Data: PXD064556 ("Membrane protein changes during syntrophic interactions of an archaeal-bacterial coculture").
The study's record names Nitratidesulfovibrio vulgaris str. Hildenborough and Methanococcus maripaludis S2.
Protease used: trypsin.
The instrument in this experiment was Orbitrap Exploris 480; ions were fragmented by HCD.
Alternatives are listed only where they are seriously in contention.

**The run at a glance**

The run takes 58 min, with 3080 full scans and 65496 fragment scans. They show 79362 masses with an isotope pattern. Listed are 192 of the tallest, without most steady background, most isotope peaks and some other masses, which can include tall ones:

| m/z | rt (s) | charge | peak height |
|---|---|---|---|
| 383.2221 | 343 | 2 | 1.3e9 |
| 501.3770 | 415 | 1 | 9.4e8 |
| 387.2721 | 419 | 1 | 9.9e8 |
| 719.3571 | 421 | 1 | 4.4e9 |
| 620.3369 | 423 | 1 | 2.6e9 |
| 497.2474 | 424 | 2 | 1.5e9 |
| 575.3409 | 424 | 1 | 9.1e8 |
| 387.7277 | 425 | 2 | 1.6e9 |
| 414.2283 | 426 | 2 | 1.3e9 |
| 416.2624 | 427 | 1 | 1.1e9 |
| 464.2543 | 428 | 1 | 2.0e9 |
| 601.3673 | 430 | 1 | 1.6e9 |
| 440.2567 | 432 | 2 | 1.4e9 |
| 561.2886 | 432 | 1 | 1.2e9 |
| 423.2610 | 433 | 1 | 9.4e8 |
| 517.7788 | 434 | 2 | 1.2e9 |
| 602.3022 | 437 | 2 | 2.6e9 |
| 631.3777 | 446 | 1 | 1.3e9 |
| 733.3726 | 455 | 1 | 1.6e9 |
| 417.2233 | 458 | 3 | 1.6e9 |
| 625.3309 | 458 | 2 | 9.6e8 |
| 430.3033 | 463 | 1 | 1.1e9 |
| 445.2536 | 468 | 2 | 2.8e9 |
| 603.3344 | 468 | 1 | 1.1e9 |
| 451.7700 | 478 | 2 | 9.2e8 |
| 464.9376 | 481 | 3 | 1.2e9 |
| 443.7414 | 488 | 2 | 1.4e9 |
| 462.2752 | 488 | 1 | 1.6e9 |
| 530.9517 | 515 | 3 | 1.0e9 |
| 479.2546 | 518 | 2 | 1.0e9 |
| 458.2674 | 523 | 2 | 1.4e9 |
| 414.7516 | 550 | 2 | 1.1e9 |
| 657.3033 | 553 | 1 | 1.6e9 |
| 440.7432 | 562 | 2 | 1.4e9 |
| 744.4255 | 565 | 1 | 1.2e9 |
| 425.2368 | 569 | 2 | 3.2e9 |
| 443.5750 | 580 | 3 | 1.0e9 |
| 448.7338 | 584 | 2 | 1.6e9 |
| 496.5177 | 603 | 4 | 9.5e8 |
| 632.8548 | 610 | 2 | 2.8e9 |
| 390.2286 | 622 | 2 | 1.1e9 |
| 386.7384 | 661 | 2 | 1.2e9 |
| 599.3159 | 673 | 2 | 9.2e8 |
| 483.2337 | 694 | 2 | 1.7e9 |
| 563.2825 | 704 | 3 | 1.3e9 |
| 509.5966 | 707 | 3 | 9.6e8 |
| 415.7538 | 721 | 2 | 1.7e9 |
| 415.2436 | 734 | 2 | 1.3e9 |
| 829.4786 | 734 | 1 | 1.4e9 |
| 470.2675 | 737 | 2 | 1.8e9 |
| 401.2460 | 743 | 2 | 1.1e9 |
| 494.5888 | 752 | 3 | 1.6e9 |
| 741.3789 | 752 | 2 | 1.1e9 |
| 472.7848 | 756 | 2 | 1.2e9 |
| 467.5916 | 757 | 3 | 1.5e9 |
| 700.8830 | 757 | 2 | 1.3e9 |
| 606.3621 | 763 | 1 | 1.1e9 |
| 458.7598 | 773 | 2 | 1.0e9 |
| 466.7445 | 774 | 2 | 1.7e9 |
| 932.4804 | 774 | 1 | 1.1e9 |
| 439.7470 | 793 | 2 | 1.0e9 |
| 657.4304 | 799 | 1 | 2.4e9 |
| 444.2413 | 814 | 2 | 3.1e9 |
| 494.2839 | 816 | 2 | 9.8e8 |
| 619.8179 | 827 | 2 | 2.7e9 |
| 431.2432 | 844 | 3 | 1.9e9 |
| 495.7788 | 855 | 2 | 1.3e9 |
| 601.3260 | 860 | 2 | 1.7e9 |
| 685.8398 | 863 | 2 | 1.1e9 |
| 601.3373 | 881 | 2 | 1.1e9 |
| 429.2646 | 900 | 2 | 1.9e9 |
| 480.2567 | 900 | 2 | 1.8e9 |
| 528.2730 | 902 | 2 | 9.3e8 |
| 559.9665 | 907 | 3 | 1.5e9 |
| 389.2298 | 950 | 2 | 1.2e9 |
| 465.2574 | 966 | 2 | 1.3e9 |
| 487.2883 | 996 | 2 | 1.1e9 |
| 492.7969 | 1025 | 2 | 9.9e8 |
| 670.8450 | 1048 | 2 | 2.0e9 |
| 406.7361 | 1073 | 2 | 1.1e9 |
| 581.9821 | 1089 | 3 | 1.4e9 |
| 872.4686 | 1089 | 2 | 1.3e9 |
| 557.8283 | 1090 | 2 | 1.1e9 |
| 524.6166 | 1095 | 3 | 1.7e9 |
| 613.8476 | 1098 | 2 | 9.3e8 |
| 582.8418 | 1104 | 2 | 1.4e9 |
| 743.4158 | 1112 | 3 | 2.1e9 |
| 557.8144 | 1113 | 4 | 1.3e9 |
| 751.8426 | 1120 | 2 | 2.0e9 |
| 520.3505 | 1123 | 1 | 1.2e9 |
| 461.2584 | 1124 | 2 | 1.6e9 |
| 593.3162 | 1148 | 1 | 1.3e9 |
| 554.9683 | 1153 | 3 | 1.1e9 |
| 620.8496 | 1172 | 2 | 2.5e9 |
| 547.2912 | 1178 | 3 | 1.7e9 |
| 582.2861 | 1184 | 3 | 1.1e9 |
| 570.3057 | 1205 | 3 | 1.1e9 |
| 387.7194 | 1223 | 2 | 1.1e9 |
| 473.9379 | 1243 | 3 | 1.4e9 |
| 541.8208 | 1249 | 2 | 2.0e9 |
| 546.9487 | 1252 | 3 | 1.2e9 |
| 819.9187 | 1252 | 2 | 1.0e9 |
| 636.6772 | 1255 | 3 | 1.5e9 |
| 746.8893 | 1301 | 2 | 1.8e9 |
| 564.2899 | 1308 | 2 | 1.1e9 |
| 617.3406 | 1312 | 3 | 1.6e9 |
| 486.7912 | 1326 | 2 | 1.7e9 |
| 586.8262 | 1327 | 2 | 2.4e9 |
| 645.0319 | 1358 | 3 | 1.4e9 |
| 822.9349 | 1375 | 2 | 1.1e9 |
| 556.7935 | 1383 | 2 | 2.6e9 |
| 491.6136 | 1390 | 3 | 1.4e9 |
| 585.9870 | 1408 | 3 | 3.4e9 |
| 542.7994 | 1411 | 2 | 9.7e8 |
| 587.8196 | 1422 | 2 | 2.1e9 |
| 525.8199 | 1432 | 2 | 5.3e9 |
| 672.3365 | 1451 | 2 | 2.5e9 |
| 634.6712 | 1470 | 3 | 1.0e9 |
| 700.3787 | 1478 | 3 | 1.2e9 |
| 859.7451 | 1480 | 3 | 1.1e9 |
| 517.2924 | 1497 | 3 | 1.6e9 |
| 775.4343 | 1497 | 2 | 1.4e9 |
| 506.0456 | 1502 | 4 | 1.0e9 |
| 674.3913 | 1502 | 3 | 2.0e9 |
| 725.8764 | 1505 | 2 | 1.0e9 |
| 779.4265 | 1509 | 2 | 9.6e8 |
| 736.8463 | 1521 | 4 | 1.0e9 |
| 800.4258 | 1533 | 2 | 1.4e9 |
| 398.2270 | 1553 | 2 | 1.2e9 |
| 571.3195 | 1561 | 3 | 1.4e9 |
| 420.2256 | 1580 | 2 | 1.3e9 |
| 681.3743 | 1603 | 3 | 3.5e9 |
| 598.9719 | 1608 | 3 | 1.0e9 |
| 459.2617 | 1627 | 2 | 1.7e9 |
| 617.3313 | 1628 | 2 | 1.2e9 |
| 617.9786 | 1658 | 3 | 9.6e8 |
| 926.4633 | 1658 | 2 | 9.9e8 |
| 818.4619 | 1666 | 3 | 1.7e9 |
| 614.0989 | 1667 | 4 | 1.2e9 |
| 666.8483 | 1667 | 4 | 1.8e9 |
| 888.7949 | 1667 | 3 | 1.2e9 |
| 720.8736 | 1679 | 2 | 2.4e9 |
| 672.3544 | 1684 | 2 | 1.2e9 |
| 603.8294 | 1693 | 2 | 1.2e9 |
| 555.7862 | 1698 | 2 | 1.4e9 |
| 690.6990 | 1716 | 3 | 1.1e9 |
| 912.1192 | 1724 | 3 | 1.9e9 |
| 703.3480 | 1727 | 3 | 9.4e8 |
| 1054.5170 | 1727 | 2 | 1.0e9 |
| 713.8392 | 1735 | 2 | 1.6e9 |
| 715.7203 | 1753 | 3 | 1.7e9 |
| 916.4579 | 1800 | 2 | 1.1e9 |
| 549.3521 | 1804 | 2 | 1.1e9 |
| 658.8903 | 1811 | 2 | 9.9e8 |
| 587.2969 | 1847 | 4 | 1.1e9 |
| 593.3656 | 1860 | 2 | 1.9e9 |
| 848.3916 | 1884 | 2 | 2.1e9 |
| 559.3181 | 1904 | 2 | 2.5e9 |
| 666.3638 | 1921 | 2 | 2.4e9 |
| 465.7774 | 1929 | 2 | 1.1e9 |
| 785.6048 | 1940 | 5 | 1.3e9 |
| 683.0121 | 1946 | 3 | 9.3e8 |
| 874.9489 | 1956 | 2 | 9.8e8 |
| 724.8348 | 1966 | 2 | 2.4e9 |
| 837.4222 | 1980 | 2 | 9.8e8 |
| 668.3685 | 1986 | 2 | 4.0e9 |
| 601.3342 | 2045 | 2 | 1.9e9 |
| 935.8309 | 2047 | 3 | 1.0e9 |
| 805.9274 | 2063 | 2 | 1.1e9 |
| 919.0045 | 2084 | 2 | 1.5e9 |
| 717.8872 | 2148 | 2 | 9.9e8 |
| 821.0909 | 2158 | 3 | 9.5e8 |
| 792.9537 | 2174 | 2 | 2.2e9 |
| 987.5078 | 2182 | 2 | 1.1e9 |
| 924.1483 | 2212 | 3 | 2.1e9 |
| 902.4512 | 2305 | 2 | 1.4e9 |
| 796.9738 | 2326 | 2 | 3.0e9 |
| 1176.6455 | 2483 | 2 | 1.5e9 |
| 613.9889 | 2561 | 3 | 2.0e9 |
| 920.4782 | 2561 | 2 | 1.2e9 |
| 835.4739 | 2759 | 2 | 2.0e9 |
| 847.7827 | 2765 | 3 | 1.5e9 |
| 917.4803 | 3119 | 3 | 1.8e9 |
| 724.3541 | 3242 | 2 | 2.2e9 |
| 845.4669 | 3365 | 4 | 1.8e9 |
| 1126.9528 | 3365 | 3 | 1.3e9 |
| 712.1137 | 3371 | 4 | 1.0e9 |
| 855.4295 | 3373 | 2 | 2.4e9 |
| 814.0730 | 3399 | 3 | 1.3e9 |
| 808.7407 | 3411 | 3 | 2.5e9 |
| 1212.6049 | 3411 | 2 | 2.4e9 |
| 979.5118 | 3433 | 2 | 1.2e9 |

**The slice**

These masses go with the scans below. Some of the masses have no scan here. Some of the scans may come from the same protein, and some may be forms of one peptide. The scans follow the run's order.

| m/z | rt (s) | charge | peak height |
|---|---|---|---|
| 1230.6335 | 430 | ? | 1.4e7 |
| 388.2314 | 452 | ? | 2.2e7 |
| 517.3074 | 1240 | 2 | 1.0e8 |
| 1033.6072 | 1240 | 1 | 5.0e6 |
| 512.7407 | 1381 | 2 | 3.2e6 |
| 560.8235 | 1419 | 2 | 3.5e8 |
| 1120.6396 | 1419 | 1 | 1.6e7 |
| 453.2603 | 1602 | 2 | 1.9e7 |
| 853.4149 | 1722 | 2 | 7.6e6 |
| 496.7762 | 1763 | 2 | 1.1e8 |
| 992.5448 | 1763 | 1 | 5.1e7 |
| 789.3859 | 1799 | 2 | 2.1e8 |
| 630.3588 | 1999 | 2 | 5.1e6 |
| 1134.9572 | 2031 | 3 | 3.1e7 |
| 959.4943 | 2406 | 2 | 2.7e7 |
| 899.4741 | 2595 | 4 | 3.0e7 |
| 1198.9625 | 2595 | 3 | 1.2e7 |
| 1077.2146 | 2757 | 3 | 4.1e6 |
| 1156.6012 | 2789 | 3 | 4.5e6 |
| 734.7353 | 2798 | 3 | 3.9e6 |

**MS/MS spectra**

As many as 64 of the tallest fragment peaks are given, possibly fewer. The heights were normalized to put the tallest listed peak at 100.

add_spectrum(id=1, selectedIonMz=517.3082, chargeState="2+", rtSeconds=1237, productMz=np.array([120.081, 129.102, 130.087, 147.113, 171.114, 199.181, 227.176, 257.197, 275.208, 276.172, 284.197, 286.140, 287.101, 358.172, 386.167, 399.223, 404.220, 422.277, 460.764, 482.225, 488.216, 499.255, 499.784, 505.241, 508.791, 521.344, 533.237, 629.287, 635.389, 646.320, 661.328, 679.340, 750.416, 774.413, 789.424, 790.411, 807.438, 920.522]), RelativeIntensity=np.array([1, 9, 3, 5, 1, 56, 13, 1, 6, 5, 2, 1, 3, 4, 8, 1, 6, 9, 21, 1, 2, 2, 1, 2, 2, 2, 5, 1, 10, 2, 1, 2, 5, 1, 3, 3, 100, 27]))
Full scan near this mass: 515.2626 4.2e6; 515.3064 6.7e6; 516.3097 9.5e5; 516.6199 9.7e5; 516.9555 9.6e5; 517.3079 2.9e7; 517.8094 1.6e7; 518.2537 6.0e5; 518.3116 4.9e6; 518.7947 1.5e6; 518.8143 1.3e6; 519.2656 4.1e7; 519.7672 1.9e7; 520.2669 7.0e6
Rank 1: LLGDNVFKK
Conf.: 0.99
From: Elongation factor 1-alpha (tuf, Q6LXI1)
Explained peaks:
y1+	147.113
y2+	275.208
y3+	422.277
y4+	521.344
y5+	635.389
y6+	750.416
y7+	807.438
y7++	404.220
y8+	920.522
y8++	460.764
b2+	227.176
b3+	284.197
b4+	399.223
y1-H2O+	129.102
y1-NH3+	130.087
y2-H2O+	257.197
y7-H2O+	789.424
y7-NH3+	790.411
a2+	199.181
precursor-NH3++	508.791
internal-LG	171.114
internal-FK	276.172
internal-LGD	286.140
internal-GDN	287.101
internal-GDNV	386.167
F immonium	120.081

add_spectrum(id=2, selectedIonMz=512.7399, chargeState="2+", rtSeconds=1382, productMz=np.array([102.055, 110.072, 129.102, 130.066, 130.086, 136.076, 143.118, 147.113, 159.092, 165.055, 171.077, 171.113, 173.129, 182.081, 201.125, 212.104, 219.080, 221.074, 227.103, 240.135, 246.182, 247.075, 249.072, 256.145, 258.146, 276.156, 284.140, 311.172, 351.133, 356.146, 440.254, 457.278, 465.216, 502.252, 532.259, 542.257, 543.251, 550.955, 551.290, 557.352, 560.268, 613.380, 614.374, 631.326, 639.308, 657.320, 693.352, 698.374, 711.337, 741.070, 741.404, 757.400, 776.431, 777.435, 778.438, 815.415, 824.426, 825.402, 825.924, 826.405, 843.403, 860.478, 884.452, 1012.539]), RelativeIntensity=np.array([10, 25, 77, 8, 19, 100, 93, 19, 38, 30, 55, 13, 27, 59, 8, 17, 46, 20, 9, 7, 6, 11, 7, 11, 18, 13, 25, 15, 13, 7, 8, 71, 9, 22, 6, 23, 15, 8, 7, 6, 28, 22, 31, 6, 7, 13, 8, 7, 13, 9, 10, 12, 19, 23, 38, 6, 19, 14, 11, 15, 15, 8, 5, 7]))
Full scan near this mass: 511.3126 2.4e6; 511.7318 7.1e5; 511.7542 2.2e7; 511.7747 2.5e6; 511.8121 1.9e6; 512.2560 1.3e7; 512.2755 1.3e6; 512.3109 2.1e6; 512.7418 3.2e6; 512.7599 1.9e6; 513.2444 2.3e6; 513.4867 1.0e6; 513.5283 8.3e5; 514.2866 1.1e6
Rank 1: KSENTPWY
Conf.: 0.50
From: Elongation factor 1-alpha (tuf, Q6LXI1), if the peptide is right
Explained peaks:
y1+	182.081
y3+	465.216
b5+	560.268
b6+	657.320
b7+	843.403
b5-H2O+	542.257
b6-H2O+	639.308
b7-H2O+	825.402
E immonium	102.055
Y immonium	136.076
W immonium	159.092

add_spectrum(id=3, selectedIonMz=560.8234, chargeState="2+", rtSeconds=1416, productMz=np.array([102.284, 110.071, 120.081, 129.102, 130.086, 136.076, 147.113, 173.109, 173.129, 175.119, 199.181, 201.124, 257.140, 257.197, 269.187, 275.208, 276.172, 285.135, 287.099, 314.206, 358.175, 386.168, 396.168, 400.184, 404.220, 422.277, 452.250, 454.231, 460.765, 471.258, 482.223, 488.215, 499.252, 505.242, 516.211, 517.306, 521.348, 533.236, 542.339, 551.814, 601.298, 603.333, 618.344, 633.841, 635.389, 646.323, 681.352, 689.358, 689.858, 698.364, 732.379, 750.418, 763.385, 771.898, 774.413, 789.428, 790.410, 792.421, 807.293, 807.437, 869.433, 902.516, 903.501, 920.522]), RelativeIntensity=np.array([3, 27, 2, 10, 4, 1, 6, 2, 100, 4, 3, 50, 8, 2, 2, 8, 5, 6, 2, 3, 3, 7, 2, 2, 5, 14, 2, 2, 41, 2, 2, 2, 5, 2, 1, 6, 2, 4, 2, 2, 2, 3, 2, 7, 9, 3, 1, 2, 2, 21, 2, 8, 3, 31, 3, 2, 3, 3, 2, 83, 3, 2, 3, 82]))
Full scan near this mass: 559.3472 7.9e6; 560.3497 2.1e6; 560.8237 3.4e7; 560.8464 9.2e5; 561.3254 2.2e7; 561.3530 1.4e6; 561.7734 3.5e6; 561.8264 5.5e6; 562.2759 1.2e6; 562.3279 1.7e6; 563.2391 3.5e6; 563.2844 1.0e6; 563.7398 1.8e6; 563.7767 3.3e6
Against scan 1, the neutral mass is about 87.03 Da heavier. Recurring here: scan 1's y3+, y4+, y5+, y6+, y7+, y7++, y8+ and y8++. Moved by the same mass: that scan's b2+ to 314.206 (b3+ here).
Rank 1: SLLGDNVFKK
Conf.: 0.99
From: Elongation factor 1-alpha (tuf, Q6LXI1)
Explained peaks:
y1+	147.113
y2+	275.208
y3+	422.277
y4+	521.348
y5+	635.389
y6+	750.418
y7+	807.437
y7++	404.220
y8+	920.522
y8++	460.765
y9++	517.306
b2+	201.124
b3+	314.206
y1-H2O+	129.102
y1-NH3+	130.086
y2-H2O+	257.197
y7-H2O+	789.428
y7-NH3+	790.410
y8-H2O+	902.516
y8-NH3+	903.501
y8-NH3++	452.250
b7-H2O+	681.352
a2+	173.129
precursor-H2O++	551.814
internal-FK	276.172
internal-GDN	287.099
internal-GDNV	386.168
internal-LGDN	400.184
F immonium	120.081

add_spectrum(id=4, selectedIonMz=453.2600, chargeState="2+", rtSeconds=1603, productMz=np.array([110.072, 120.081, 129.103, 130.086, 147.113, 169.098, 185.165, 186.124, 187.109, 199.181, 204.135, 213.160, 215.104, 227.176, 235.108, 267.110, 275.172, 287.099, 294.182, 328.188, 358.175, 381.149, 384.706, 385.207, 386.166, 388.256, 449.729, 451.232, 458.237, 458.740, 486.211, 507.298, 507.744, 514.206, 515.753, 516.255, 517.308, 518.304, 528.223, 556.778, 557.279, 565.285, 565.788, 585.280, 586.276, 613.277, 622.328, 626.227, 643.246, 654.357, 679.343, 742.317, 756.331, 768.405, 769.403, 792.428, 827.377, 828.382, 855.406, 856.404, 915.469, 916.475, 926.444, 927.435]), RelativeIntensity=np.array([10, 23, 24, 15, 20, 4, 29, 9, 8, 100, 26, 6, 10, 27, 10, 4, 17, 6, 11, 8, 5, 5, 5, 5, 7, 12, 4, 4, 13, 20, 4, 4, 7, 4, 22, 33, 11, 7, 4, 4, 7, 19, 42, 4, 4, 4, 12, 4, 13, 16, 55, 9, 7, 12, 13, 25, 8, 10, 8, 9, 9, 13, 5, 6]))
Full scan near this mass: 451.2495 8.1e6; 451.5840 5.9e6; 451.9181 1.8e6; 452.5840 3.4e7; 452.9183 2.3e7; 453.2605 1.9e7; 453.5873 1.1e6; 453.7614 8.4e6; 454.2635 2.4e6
Compared with scan 1, this peptide measures about 128.10 Da lighter. Recurring here: scan 1's b2+ and y1+. Shifted by that mass: that scan's y3+ to 294.182 (y2+ here), y5+ to 507.298 (y4+ here), y6+ to 622.328 (y5+ here), y7+ to 679.343 (y6+ here), y8+ to 792.428 (y7+ here).
Rank 1: LLGDNVFK
Conf.: 0.99
From: Elongation factor 1-alpha (tuf, Q6LXI1)
Explained peaks:
y1+	147.113
y2+	294.182
y4+	507.298
y5+	622.328
y6+	679.343
y7+	792.428
b2+	227.176
y1-H2O+	129.103
y1-NH3+	130.086
a2+	199.181
internal-GDN	287.099
internal-GDNV	386.166
F immonium	120.081

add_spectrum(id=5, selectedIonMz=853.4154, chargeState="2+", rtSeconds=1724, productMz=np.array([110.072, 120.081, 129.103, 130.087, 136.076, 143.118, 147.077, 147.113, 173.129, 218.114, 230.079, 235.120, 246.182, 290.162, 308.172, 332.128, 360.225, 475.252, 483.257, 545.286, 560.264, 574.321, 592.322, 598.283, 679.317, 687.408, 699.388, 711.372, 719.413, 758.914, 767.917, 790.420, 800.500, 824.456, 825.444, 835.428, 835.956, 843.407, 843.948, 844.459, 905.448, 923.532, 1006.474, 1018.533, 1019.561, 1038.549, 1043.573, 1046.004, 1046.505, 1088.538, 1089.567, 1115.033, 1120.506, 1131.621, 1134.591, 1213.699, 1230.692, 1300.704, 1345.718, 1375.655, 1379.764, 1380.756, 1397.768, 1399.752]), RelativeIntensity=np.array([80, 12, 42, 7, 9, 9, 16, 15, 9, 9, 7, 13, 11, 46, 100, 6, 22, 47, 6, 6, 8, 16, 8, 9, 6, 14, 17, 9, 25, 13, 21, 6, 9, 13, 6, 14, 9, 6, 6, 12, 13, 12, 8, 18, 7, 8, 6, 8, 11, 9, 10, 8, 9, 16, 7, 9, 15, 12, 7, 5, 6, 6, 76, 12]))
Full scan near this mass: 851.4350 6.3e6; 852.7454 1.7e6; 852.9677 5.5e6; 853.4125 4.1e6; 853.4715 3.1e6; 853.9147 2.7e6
Rank 1: KSENTPWYNGPTLAQ
Conf.: 0.80
From: Elongation factor 1-alpha (tuf, Q6LXI1), if the peptide is right
Explained peaks:
y1+	147.077
y2+	218.114
b5+	560.264
b7+	843.407
b8+	1006.474
b9+	1120.506
b12+	1375.655
b12-H2O++	679.317
Y immonium	136.076

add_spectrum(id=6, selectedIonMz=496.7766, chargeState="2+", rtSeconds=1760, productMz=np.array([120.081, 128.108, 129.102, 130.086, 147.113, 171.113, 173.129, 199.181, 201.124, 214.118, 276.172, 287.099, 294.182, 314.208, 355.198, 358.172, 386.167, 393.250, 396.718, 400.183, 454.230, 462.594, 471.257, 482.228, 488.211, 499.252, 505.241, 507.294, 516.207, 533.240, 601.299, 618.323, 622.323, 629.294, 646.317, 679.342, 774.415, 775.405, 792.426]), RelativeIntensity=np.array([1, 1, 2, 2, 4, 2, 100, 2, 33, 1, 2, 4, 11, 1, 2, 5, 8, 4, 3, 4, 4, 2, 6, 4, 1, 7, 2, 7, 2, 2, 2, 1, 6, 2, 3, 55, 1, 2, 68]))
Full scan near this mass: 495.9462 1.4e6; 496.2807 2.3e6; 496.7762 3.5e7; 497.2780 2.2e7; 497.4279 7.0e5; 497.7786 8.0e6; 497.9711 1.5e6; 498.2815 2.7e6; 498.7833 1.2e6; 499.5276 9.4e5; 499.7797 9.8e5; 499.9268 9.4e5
Against scan 4, this peptide measures about 87.03 Da heavier. The peaks in common include scan 4's y1+, y2+, y4+, y5+, y6+ and y7+. Shifted by that mass: scan 4's b2+ to 314.208 (b3+ here).
Rank 1: SLLGDNVFK
Conf.: 0.99
From: Elongation factor 1-alpha (tuf, Q6LXI1)
Explained peaks:
y1+	147.113
y2+	294.182
y3+	393.250
y4+	507.294
y5+	622.323
y6+	679.342
y7+	792.426
y7++	396.718
b2+	201.124
b3+	314.208
y1-H2O+	129.102
y1-NH3+	130.086
y2-H2O+	276.172
y7-H2O+	774.415
y7-NH3+	775.405
a2+	173.129
internal-LG	171.113
internal-NV	214.118
internal-GDN	287.099
internal-GDNV	386.167
internal-LGDN	400.183
F immonium	120.081

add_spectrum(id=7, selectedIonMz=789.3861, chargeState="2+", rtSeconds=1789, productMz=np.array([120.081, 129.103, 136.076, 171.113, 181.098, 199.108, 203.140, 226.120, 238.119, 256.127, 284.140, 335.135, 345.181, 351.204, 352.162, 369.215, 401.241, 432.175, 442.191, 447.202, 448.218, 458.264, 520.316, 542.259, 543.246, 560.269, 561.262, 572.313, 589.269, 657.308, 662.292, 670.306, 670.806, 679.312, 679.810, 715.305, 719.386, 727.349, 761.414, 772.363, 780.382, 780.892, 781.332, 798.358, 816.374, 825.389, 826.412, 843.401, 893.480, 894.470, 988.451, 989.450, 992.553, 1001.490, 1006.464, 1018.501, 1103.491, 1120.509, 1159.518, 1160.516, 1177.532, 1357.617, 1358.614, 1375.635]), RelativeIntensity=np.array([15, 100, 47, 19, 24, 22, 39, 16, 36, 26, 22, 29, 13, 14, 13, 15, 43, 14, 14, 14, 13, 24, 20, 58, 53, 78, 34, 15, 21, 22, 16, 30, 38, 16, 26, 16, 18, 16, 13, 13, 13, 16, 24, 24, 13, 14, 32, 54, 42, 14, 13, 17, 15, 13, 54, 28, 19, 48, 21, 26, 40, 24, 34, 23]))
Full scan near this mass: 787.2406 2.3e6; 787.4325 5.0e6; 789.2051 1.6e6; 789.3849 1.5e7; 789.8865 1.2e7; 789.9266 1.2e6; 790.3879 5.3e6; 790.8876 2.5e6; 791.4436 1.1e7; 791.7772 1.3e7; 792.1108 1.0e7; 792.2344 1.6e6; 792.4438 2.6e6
Rank 1: KSENTPWYNGPTLA
Conf.: 0.99
From: Elongation factor 1-alpha (tuf, Q6LXI1)
Explained peaks:
y2+	203.140
y4+	401.241
y5+	458.264
y9+	1018.501
b3+	345.181
b5+	560.269
b7+	843.401
b8+	1006.464
b9+	1120.509
b10+	1177.532
b10++	589.269
b12+	1375.635
b2-NH3+	199.108
b4-NH3+	442.191
b5-H2O+	542.259
b5-NH3+	543.246
b7-H2O+	825.389
b8-H2O+	988.451
b9-NH3+	1103.491
b10-H2O+	1159.518
b12-H2O+	1357.617
b12-NH3+	1358.614
b12-H2O++	679.312
b12-NH3++	679.810
precursor-H2O++	780.382
internal-PW	284.140
internal-YNG	335.135
internal-GPTL	369.215
internal-SENT	432.175
internal-PWY	447.202
Y immonium	136.076
b10-H2O+ isotope	1160.516

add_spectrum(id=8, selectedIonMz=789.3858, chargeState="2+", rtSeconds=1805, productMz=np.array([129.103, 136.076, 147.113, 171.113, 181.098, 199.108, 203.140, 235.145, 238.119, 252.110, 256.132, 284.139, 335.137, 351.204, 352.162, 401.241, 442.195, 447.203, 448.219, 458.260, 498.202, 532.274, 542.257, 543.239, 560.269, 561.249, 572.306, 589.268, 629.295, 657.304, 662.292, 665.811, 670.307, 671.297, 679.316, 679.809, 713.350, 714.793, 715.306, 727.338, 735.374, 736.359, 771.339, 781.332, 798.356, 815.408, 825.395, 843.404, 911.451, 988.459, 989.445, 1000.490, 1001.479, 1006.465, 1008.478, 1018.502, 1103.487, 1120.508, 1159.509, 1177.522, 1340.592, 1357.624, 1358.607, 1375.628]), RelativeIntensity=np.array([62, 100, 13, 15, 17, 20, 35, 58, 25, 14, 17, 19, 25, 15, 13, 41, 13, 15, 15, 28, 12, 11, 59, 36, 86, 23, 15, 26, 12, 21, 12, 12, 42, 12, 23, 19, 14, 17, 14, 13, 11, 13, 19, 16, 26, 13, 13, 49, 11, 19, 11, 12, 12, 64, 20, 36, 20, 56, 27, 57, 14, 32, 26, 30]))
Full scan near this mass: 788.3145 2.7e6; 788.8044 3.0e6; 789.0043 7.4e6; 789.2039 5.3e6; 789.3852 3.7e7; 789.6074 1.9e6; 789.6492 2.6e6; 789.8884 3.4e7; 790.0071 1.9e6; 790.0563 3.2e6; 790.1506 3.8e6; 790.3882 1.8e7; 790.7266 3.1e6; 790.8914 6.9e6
Same precursor as scan 7 and at about the same time. Shared peaks include scan 7's b9+, b10+, b10++, b12+, y2+, y4+, y5+ and y9+.
Rank 1: KSENTPWYNGPTLA
Conf.: 0.90
From: Elongation factor 1-alpha (tuf, Q6LXI1)
Explained peaks:
y2+	203.140
y4+	401.241
y5+	458.260
y6+	572.306
y7+	735.374
y9+	1018.502
b5+	560.269
b7+	843.404
b8+	1006.465
b9+	1120.508
b10+	1177.522
b10++	589.268
b12+	1375.628
y9-H2O+	1000.490
y9-NH3+	1001.479
b2-NH3+	199.108
b4-NH3+	442.195
b5-H2O+	542.257
b5-NH3+	543.239
b7-H2O+	825.395
b8-H2O+	988.459
b8-NH3+	989.445
b9-NH3+	1103.487
b10-H2O+	1159.509
b12-H2O+	1357.624
b12-NH3+	1358.607
b12-H2O++	679.316
b12-NH3++	679.809
a5+	532.274
a7+	815.408
internal-PW	284.139
internal-YNG	335.137
internal-PWY	447.203
internal-PWYN	561.249
Y immonium	136.076

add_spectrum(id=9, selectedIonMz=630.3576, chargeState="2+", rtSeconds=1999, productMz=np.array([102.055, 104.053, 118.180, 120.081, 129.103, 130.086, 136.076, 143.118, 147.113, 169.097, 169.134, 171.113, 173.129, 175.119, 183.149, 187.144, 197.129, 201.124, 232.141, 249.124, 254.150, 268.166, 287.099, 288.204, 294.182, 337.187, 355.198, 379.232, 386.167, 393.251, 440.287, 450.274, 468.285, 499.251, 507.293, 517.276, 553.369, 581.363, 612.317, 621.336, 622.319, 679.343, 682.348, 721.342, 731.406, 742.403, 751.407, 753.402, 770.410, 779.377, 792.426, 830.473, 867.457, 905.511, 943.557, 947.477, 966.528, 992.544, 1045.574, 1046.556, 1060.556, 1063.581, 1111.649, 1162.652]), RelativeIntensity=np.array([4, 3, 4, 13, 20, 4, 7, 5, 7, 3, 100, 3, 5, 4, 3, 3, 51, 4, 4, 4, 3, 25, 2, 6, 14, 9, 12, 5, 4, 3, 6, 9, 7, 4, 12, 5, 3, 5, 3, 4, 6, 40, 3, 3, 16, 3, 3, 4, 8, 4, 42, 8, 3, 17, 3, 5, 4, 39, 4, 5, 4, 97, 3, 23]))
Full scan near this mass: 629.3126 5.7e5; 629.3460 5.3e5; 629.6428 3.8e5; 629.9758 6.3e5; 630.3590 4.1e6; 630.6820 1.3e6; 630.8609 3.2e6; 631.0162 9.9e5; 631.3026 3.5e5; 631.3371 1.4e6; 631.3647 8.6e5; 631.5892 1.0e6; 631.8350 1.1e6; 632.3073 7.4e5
Against scan 6, the neutral mass is about 267.16 Da heavier. Recurring here: that scan's y1+, y2+, y3+, y4+, y5+, y6+ and y7+. Shifted by that mass: that scan's b2+ to 468.285 (b5+ here), b3+ to 581.363 (b6+ here).
Rank 1: PVASLLGDNVFK
Conf.: 0.99
From: Elongation factor 1-alpha (tuf, Q6LXI1)
Explained peaks:
y1+	147.113
y2+	294.182
y3+	393.251
y4+	507.293
y5+	622.319
y6+	679.343
y7+	792.426
y8+	905.511
y9+	992.544
y10+	1063.581
y11+	1162.652
b2+	197.129
b3+	268.166
b4+	355.198
b5+	468.285
b6+	581.363
b9+	867.457
b10+	966.528
y1-H2O+	129.103
y1-NH3+	130.086
y10-H2O+	1045.574
y10-NH3+	1046.556
b4-H2O+	337.187
b5-H2O+	450.274
a2+	169.134
a5+	440.287
a6+	553.369
internal-VA-CO	143.118
internal-VA	171.113
internal-SL-CO	173.129
internal-SL	201.124
internal-GDN	287.099
internal-GDNV	386.167
F immonium	120.081

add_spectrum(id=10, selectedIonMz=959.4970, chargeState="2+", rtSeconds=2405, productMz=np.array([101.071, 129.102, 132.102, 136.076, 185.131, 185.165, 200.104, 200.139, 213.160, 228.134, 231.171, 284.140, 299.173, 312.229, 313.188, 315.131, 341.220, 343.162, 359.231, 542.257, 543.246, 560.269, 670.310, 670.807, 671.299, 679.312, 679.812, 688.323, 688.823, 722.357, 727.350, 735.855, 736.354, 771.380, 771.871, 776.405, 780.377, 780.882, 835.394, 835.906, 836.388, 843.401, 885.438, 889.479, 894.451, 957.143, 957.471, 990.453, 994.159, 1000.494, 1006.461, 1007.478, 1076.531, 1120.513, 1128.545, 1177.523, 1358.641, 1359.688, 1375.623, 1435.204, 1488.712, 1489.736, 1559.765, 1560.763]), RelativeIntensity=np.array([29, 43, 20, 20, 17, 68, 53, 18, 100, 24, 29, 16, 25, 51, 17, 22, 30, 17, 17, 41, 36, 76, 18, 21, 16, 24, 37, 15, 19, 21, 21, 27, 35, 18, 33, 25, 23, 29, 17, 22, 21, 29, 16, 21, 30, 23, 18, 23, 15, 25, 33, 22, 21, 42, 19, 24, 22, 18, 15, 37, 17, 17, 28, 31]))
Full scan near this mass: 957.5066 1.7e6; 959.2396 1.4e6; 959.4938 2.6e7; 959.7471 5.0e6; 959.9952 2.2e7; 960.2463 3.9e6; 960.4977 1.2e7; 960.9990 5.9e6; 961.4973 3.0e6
Compared with scan 7, this peptide measures about 340.22 Da heavier. The peaks in common include scan 7's b5+, b7+, b8+, b9+, b10+ and b12+.
Rank 1: KSENTPWYNGPTLAQVI
Conf.: 0.99
From: Elongation factor 1-alpha (tuf, Q6LXI1)
Explained peaks:
y1+	132.102
y2+	231.171
y3+	359.231
b5+	560.269
b7+	843.401
b8+	1006.461
b9+	1120.513
b10+	1177.523
b12+	1375.623
b12++	688.323
b13+	1488.712
b14+	1559.765
b14++	780.377
y2-H2O+	213.160
y3-H2O+	341.220
b5-H2O+	542.257
b5-NH3+	543.246
b12-H2O++	679.312
b12-NH3++	679.812
b13-H2O++	735.855
b13-NH3++	736.354
b14-H2O++	771.380
b14-NH3++	771.871
b15-H2O++	835.394
b15-NH3++	835.906
b16-NH3++	885.438
internal-AQV	299.173
internal-LAQ	313.188
Q immonium	101.071
Y immonium	136.076
b12++ isotope	688.823
b14++ isotope	780.882
b14+ isotope	1560.763

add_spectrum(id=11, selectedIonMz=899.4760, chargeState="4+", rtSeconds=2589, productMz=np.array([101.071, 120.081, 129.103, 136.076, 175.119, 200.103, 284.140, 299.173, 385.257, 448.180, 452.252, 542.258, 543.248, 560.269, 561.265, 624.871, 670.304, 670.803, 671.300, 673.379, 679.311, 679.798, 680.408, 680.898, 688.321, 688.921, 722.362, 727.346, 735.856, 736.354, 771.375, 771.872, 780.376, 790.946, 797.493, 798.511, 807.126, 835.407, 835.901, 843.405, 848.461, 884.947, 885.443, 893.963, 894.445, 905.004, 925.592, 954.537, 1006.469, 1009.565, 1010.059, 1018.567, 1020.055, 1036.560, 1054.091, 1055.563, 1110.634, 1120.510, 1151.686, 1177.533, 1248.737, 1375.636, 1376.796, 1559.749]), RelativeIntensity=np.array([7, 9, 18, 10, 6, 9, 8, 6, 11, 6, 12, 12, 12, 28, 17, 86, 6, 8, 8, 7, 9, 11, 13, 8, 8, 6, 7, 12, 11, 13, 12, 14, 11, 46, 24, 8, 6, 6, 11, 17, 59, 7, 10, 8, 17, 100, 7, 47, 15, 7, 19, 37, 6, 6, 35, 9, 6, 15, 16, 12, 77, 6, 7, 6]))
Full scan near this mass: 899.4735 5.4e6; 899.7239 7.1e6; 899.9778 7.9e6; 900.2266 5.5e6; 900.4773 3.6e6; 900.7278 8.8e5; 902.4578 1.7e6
Against scan 10, the neutral mass is about 1676.90 Da heavier. Recurring here: scan 10's b7+, b8+, b9+, b10+, b12+, b12++, b14+ and b14++.
Rank 1: KSENTPWYNGPTLAQVIDGFQPPEKPTTLPLR
Conf.: 0.99
From: Elongation factor 1-alpha (tuf, Q6LXI1)
Explained peaks:
y1+	175.119
y3+	385.257
y7+	797.493
y8+	925.592
y10+	1151.686
y11+	1248.737
y11++	624.871
y12+	1376.796
y14++	790.946
y15++	848.461
y16++	905.004
y17++	954.537
y18++	1018.567
y19++	1054.091
y20++	1110.634
b5+	560.269
b7+	843.405
b8+	1006.469
b9+	1120.510
b10+	1177.533
b12+	1375.636
b12++	688.321
b14+	1559.749
b14++	780.376
y18-H2O++	1009.565
y18-NH3++	1010.059
b5-H2O+	542.258
b5-NH3+	543.248
b12-H2O++	679.311
b13-H2O++	735.856
b13-NH3++	736.354
b14-H2O++	771.375
b14-NH3++	771.872
b15-H2O++	835.407
b15-NH3++	835.901
b16-H2O++	884.947
internal-AQ	200.103
internal-PW	284.140
internal-AQV	299.173
internal-PPEK	452.252
Q immonium	101.071
F immonium	120.081
Y immonium	136.076
b16-H2O++ isotope	885.443

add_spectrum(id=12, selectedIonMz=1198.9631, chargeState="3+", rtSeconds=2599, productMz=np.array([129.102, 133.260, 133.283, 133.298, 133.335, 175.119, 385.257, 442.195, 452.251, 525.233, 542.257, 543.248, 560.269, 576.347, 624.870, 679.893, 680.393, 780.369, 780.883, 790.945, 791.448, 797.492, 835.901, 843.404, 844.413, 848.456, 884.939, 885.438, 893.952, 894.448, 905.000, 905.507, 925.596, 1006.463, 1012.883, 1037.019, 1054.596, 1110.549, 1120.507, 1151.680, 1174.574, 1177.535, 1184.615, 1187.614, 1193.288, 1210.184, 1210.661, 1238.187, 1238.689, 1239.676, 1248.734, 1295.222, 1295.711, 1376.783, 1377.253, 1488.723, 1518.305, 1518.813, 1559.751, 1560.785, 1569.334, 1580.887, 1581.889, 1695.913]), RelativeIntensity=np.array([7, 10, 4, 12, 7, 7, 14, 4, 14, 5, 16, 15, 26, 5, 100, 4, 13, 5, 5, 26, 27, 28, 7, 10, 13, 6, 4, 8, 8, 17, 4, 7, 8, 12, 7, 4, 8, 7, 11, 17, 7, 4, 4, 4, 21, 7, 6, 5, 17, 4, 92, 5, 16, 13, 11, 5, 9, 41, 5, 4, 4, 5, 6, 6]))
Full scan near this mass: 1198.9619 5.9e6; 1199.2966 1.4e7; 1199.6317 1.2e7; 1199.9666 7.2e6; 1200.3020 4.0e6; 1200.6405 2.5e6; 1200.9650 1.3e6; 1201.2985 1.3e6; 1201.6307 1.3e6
Same neutral mass as scan 11, at another charge and at about the same time. The peaks in common include that scan's y8+, y10+, y11+, y11++, y12+, y14++, y15++ and y16++.
Rank 1: KSENTPWYNGPTLAQVIDGFQPPEKPTTLPLR
Conf.: 0.99
From: Elongation factor 1-alpha (tuf, Q6LXI1)
Explained peaks:
y1+	175.119
y3+	385.257
y7+	797.492
y8+	925.596
y10+	1151.680
y10++	576.347
y11+	1248.734
y11++	624.870
y12+	1376.783
y14+	1580.887
y14++	790.945
y15+	1695.913
y15++	848.456
y16++	905.000
y23++	1238.187
y24++	1295.222
y27++	1518.305
b5+	560.269
b7+	843.404
b8+	1006.463
b9+	1120.507
b10+	1177.535
b13+	1488.723
b14+	1559.751
b15++	844.413
b16++	893.952
y12-H2O++	679.893
y12-NH3++	680.393
b4-NH3+	442.195
b5-H2O+	542.257
b5-NH3+	543.248
b15-NH3++	835.901
b16-H2O++	884.939
b16-NH3++	885.438
precursor-NH3+++	1193.288
internal-PPEK	452.251
y14++ isotope	791.448
b16++ isotope	894.448
y16++ isotope	905.507
y14+ isotope	1581.889

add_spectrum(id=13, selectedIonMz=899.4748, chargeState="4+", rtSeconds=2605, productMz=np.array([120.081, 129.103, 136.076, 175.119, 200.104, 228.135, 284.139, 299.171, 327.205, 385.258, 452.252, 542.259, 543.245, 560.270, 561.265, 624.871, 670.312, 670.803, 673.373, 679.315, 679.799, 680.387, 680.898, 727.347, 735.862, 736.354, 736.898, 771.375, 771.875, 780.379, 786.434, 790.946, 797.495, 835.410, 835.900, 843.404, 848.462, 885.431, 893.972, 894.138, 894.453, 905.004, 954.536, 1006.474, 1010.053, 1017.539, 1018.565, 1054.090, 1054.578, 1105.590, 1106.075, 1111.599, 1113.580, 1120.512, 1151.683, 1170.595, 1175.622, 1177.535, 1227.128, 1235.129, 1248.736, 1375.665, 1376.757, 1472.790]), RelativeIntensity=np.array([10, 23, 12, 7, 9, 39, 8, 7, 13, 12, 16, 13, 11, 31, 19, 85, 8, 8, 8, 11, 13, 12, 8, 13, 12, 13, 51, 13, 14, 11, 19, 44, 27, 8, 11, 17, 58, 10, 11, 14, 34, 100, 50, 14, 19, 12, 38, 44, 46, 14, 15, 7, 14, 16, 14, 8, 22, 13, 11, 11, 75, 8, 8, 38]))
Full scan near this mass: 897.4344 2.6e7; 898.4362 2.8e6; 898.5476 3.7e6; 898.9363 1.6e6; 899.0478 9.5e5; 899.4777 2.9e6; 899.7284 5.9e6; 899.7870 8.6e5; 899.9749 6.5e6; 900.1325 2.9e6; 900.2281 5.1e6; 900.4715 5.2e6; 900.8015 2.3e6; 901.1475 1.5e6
Same neutral mass as scan 12, in a different charge state and at about the same time. The peaks in common include that scan's y3+, y7+, y10+, y11+, y11++, y14++, y15++ and y16++.
Rank 1: KSENTPWYNGPTLAQVIDGFQPPEKPTTLPLR
Conf.: 0.99
From: Elongation factor 1-alpha (tuf, Q6LXI1)
Explained peaks:
y1+	175.119
y3+	385.258
y7+	797.495
y10+	1151.683
y11+	1248.736
y11++	624.871
y14++	790.946
y15++	848.462
y16++	905.004
y17++	954.536
y18++	1018.565
y19++	1054.090
y25++	1376.757
b5+	560.270
b7+	843.404
b8+	1006.474
b9+	1120.512
b10+	1177.535
b14++	780.379
y12-NH3++	680.387
y18-NH3++	1010.053
b5-H2O+	542.259
b5-NH3+	543.245
b12-H2O++	679.315
b13-H2O++	735.862
b13-NH3++	736.354
b14-H2O++	771.375
b14-NH3++	771.875
b15-H2O++	835.410
b15-NH3++	835.900
b16-NH3++	885.431
internal-AQ	200.104
internal-QV	228.135
internal-PW	284.139
internal-AQV	299.171
internal-KPT	327.205
internal-PPEK	452.252
F immonium	120.081
Y immonium	136.076

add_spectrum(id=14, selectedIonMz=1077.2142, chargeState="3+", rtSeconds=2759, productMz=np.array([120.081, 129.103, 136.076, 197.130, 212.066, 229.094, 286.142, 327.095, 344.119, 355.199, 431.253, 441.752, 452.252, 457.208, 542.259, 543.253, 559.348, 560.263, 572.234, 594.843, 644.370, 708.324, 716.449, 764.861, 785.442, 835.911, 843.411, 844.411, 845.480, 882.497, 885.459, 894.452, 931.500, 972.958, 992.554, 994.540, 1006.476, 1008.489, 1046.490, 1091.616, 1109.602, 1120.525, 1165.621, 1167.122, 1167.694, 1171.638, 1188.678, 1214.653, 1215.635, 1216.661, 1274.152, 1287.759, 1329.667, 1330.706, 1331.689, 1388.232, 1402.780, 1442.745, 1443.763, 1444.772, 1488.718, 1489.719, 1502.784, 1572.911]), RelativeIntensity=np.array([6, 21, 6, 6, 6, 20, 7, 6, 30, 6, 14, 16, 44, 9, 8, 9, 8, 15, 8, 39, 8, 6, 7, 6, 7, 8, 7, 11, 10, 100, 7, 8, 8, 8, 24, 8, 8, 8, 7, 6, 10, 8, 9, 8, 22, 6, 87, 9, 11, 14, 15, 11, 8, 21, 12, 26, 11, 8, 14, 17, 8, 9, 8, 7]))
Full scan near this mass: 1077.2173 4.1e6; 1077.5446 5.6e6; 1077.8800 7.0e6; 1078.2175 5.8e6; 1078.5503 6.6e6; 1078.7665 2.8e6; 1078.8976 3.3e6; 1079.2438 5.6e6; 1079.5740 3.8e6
Compared with scan 7, this peptide measures about 1651.86 Da heavier. Shared peaks include scan 7's b5+, b7+, b8+ and b9+.
Rank 1: KSENTPWYNGPTLAEVIDGFQPPEKPTTL
Conf.: 0.90
From: Elongation factor 1-alpha (tuf, Q6LXI1) (or a close relative)
Explained peaks:
y4+	431.253
y5+	559.348
y7+	785.442
y8+	882.497
y8++	441.752
y11+	1214.653
y12+	1329.667
y13+	1442.745
b5+	560.263
b7+	843.411
b8+	1006.476
b9+	1120.525
b13+	1488.718
b18++	1008.489
y9-H2O+	992.554
b5-H2O+	542.259
internal-IDG	286.142
internal-PEK	355.199
internal-PPEK	452.252
F immonium	120.081
Y immonium	136.076
b13+ isotope	1489.719

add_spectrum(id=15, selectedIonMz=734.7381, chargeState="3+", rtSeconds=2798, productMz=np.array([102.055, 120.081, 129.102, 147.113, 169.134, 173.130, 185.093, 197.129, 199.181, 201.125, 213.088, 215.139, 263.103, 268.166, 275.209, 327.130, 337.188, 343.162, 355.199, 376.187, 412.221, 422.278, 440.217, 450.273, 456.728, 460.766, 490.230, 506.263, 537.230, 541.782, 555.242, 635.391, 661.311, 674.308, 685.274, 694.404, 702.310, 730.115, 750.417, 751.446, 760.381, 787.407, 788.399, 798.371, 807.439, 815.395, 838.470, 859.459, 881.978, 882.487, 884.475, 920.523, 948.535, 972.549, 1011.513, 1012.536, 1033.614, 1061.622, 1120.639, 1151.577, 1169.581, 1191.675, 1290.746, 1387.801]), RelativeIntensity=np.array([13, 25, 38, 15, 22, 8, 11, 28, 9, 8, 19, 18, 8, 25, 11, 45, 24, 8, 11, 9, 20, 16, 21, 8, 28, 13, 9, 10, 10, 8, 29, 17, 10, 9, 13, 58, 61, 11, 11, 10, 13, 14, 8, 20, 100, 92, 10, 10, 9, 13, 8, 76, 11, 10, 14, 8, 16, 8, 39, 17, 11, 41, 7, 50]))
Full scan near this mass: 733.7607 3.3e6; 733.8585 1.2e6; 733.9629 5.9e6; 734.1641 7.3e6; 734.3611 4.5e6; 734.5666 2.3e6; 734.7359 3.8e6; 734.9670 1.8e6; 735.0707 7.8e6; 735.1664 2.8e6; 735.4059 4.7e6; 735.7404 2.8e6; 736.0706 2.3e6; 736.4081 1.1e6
Against scan 3, this peptide measures about 1081.56 Da heavier. The peaks in common include scan 3's y1+, y2+, y3+, y5+, y6+, y7+, y8+ and y8++.
Rank 1: PDNIDFIPVASLLGDNVFKK
Conf.: 0.99
From: Elongation factor 1-alpha (tuf, Q6LXI1)
Explained peaks:
y1+	147.113
y2+	275.209
y3+	422.278
y5+	635.391
y6+	750.417
y7+	807.439
y8+	920.523
y8++	460.766
y9+	1033.614
y10+	1120.639
y11+	1191.675
y12+	1290.746
y13+	1387.801
y13++	694.404
b2+	213.088
b3+	327.130
b4+	440.217
b5+	555.242
b6+	702.310
b7+	815.395
b9+	1011.513
b11+	1169.581
y1-H2O+	129.102
b5-H2O+	537.230
b7-NH3+	798.371
b11-H2O+	1151.577
a2+	185.093
a4+	412.221
internal-PV-CO	169.134
internal-SL-CO	173.130
internal-PV	197.129
internal-SL	201.125
internal-DF	263.103
internal-PVA	268.166
internal-DNI	343.162
internal-PVAS	355.199
internal-IDF	376.187
internal-NIDF	490.230
F immonium	120.081

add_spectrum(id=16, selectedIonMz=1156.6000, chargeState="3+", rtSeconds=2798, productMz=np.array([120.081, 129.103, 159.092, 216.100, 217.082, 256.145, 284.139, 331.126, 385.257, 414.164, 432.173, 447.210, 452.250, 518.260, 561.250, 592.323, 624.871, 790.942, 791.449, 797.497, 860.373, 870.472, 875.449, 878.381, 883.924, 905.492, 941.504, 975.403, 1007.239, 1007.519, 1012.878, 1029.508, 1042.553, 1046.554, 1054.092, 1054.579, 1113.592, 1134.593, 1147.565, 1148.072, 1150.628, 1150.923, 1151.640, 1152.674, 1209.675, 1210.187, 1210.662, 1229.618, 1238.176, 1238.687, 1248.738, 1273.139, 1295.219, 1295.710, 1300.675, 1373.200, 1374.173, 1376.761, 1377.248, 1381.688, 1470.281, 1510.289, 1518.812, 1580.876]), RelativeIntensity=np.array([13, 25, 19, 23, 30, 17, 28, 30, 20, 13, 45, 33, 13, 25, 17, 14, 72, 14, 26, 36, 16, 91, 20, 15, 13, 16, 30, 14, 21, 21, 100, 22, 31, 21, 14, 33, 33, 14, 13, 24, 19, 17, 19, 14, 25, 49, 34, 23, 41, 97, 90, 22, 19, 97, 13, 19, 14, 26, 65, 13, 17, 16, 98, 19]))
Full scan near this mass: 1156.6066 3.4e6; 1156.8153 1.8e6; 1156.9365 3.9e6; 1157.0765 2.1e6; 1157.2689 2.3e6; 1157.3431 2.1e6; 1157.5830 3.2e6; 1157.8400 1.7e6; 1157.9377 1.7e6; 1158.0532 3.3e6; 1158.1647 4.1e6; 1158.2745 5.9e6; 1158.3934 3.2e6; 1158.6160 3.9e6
Rank 1: SENTPWYNGPTLAEVIDGFQPPEKPTTLPLR
Conf.: 0.90
From: Elongation factor 1-alpha (tuf, Q6LXI1) (or a close relative)
Explained peaks:
y3+	385.257
y7+	797.497
y11+	1248.738
y11++	624.871
y14+	1580.876
y14++	790.942
y19++	1054.579
y22++	1210.187
y23++	1238.687
y24++	1295.710
y25++	1377.248
y26++	1470.281
y27++	1518.812
y28+++	1046.554
b2+	217.082
b3+	331.126
b4+	432.173
b7+	878.381
y27-NH3++	1510.289
b4-H2O+	414.164
b7-H2O+	860.373
b8-NH3+	975.403
precursor-NH3+++	1150.923
internal-NT	216.100
internal-PW-CO	256.145
internal-PW	284.139
internal-PPEK	452.250
internal-PWYN	561.250
F immonium	120.081
W immonium	159.092
y14++ isotope	791.449

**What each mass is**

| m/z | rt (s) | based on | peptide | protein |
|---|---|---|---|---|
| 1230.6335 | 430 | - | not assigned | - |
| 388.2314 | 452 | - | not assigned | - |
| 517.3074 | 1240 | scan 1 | LLGDNVFKK | tuf |
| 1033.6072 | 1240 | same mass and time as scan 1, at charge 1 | LLGDNVFKK | tuf |
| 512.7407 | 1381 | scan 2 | KSENTPWY (only a guess) | tuf, if the peptide is right |
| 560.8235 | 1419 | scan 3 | SLLGDNVFKK | tuf |
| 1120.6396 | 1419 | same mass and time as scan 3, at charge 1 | SLLGDNVFKK | tuf |
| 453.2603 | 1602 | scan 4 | LLGDNVFK | tuf |
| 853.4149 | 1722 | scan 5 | KSENTPWYNGPTLAQ (uncertain) | tuf, if the peptide is right |
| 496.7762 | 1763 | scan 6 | SLLGDNVFK | tuf |
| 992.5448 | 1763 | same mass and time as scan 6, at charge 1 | SLLGDNVFK | tuf |
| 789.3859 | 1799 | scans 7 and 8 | KSENTPWYNGPTLA | tuf |
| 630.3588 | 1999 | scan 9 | PVASLLGDNVFK | tuf |
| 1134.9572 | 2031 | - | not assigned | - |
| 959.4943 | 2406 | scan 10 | KSENTPWYNGPTLAQVI | tuf |
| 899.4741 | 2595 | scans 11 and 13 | KSENTPWYNGPTLAQVIDGFQPPEKPTTLPLR | tuf |
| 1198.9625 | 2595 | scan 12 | KSENTPWYNGPTLAQVIDGFQPPEKPTTLPLR | tuf |
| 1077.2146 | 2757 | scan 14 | KSENTPWYNGPTLAEVIDGFQPPEKPTTL | tuf (or a close relative) |
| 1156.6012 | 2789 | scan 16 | SENTPWYNGPTLAEVIDGFQPPEKPTTLPLR | tuf (or a close relative) |
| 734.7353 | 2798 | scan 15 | PDNIDFIPVASLLGDNVFKK | tuf |

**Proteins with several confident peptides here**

- Scans 1, 3, 4, 6, 7, 8, 9, 10, 11, 12, 13, 14, 15 and 16: 11 peptides of Elongation factor 1-alpha (tuf, Q6LXI1). These scans cover residues 180-230 of its 428 residues. 2 of the peptides could also come from a close relative. Scans 2 and 5 may belong here too.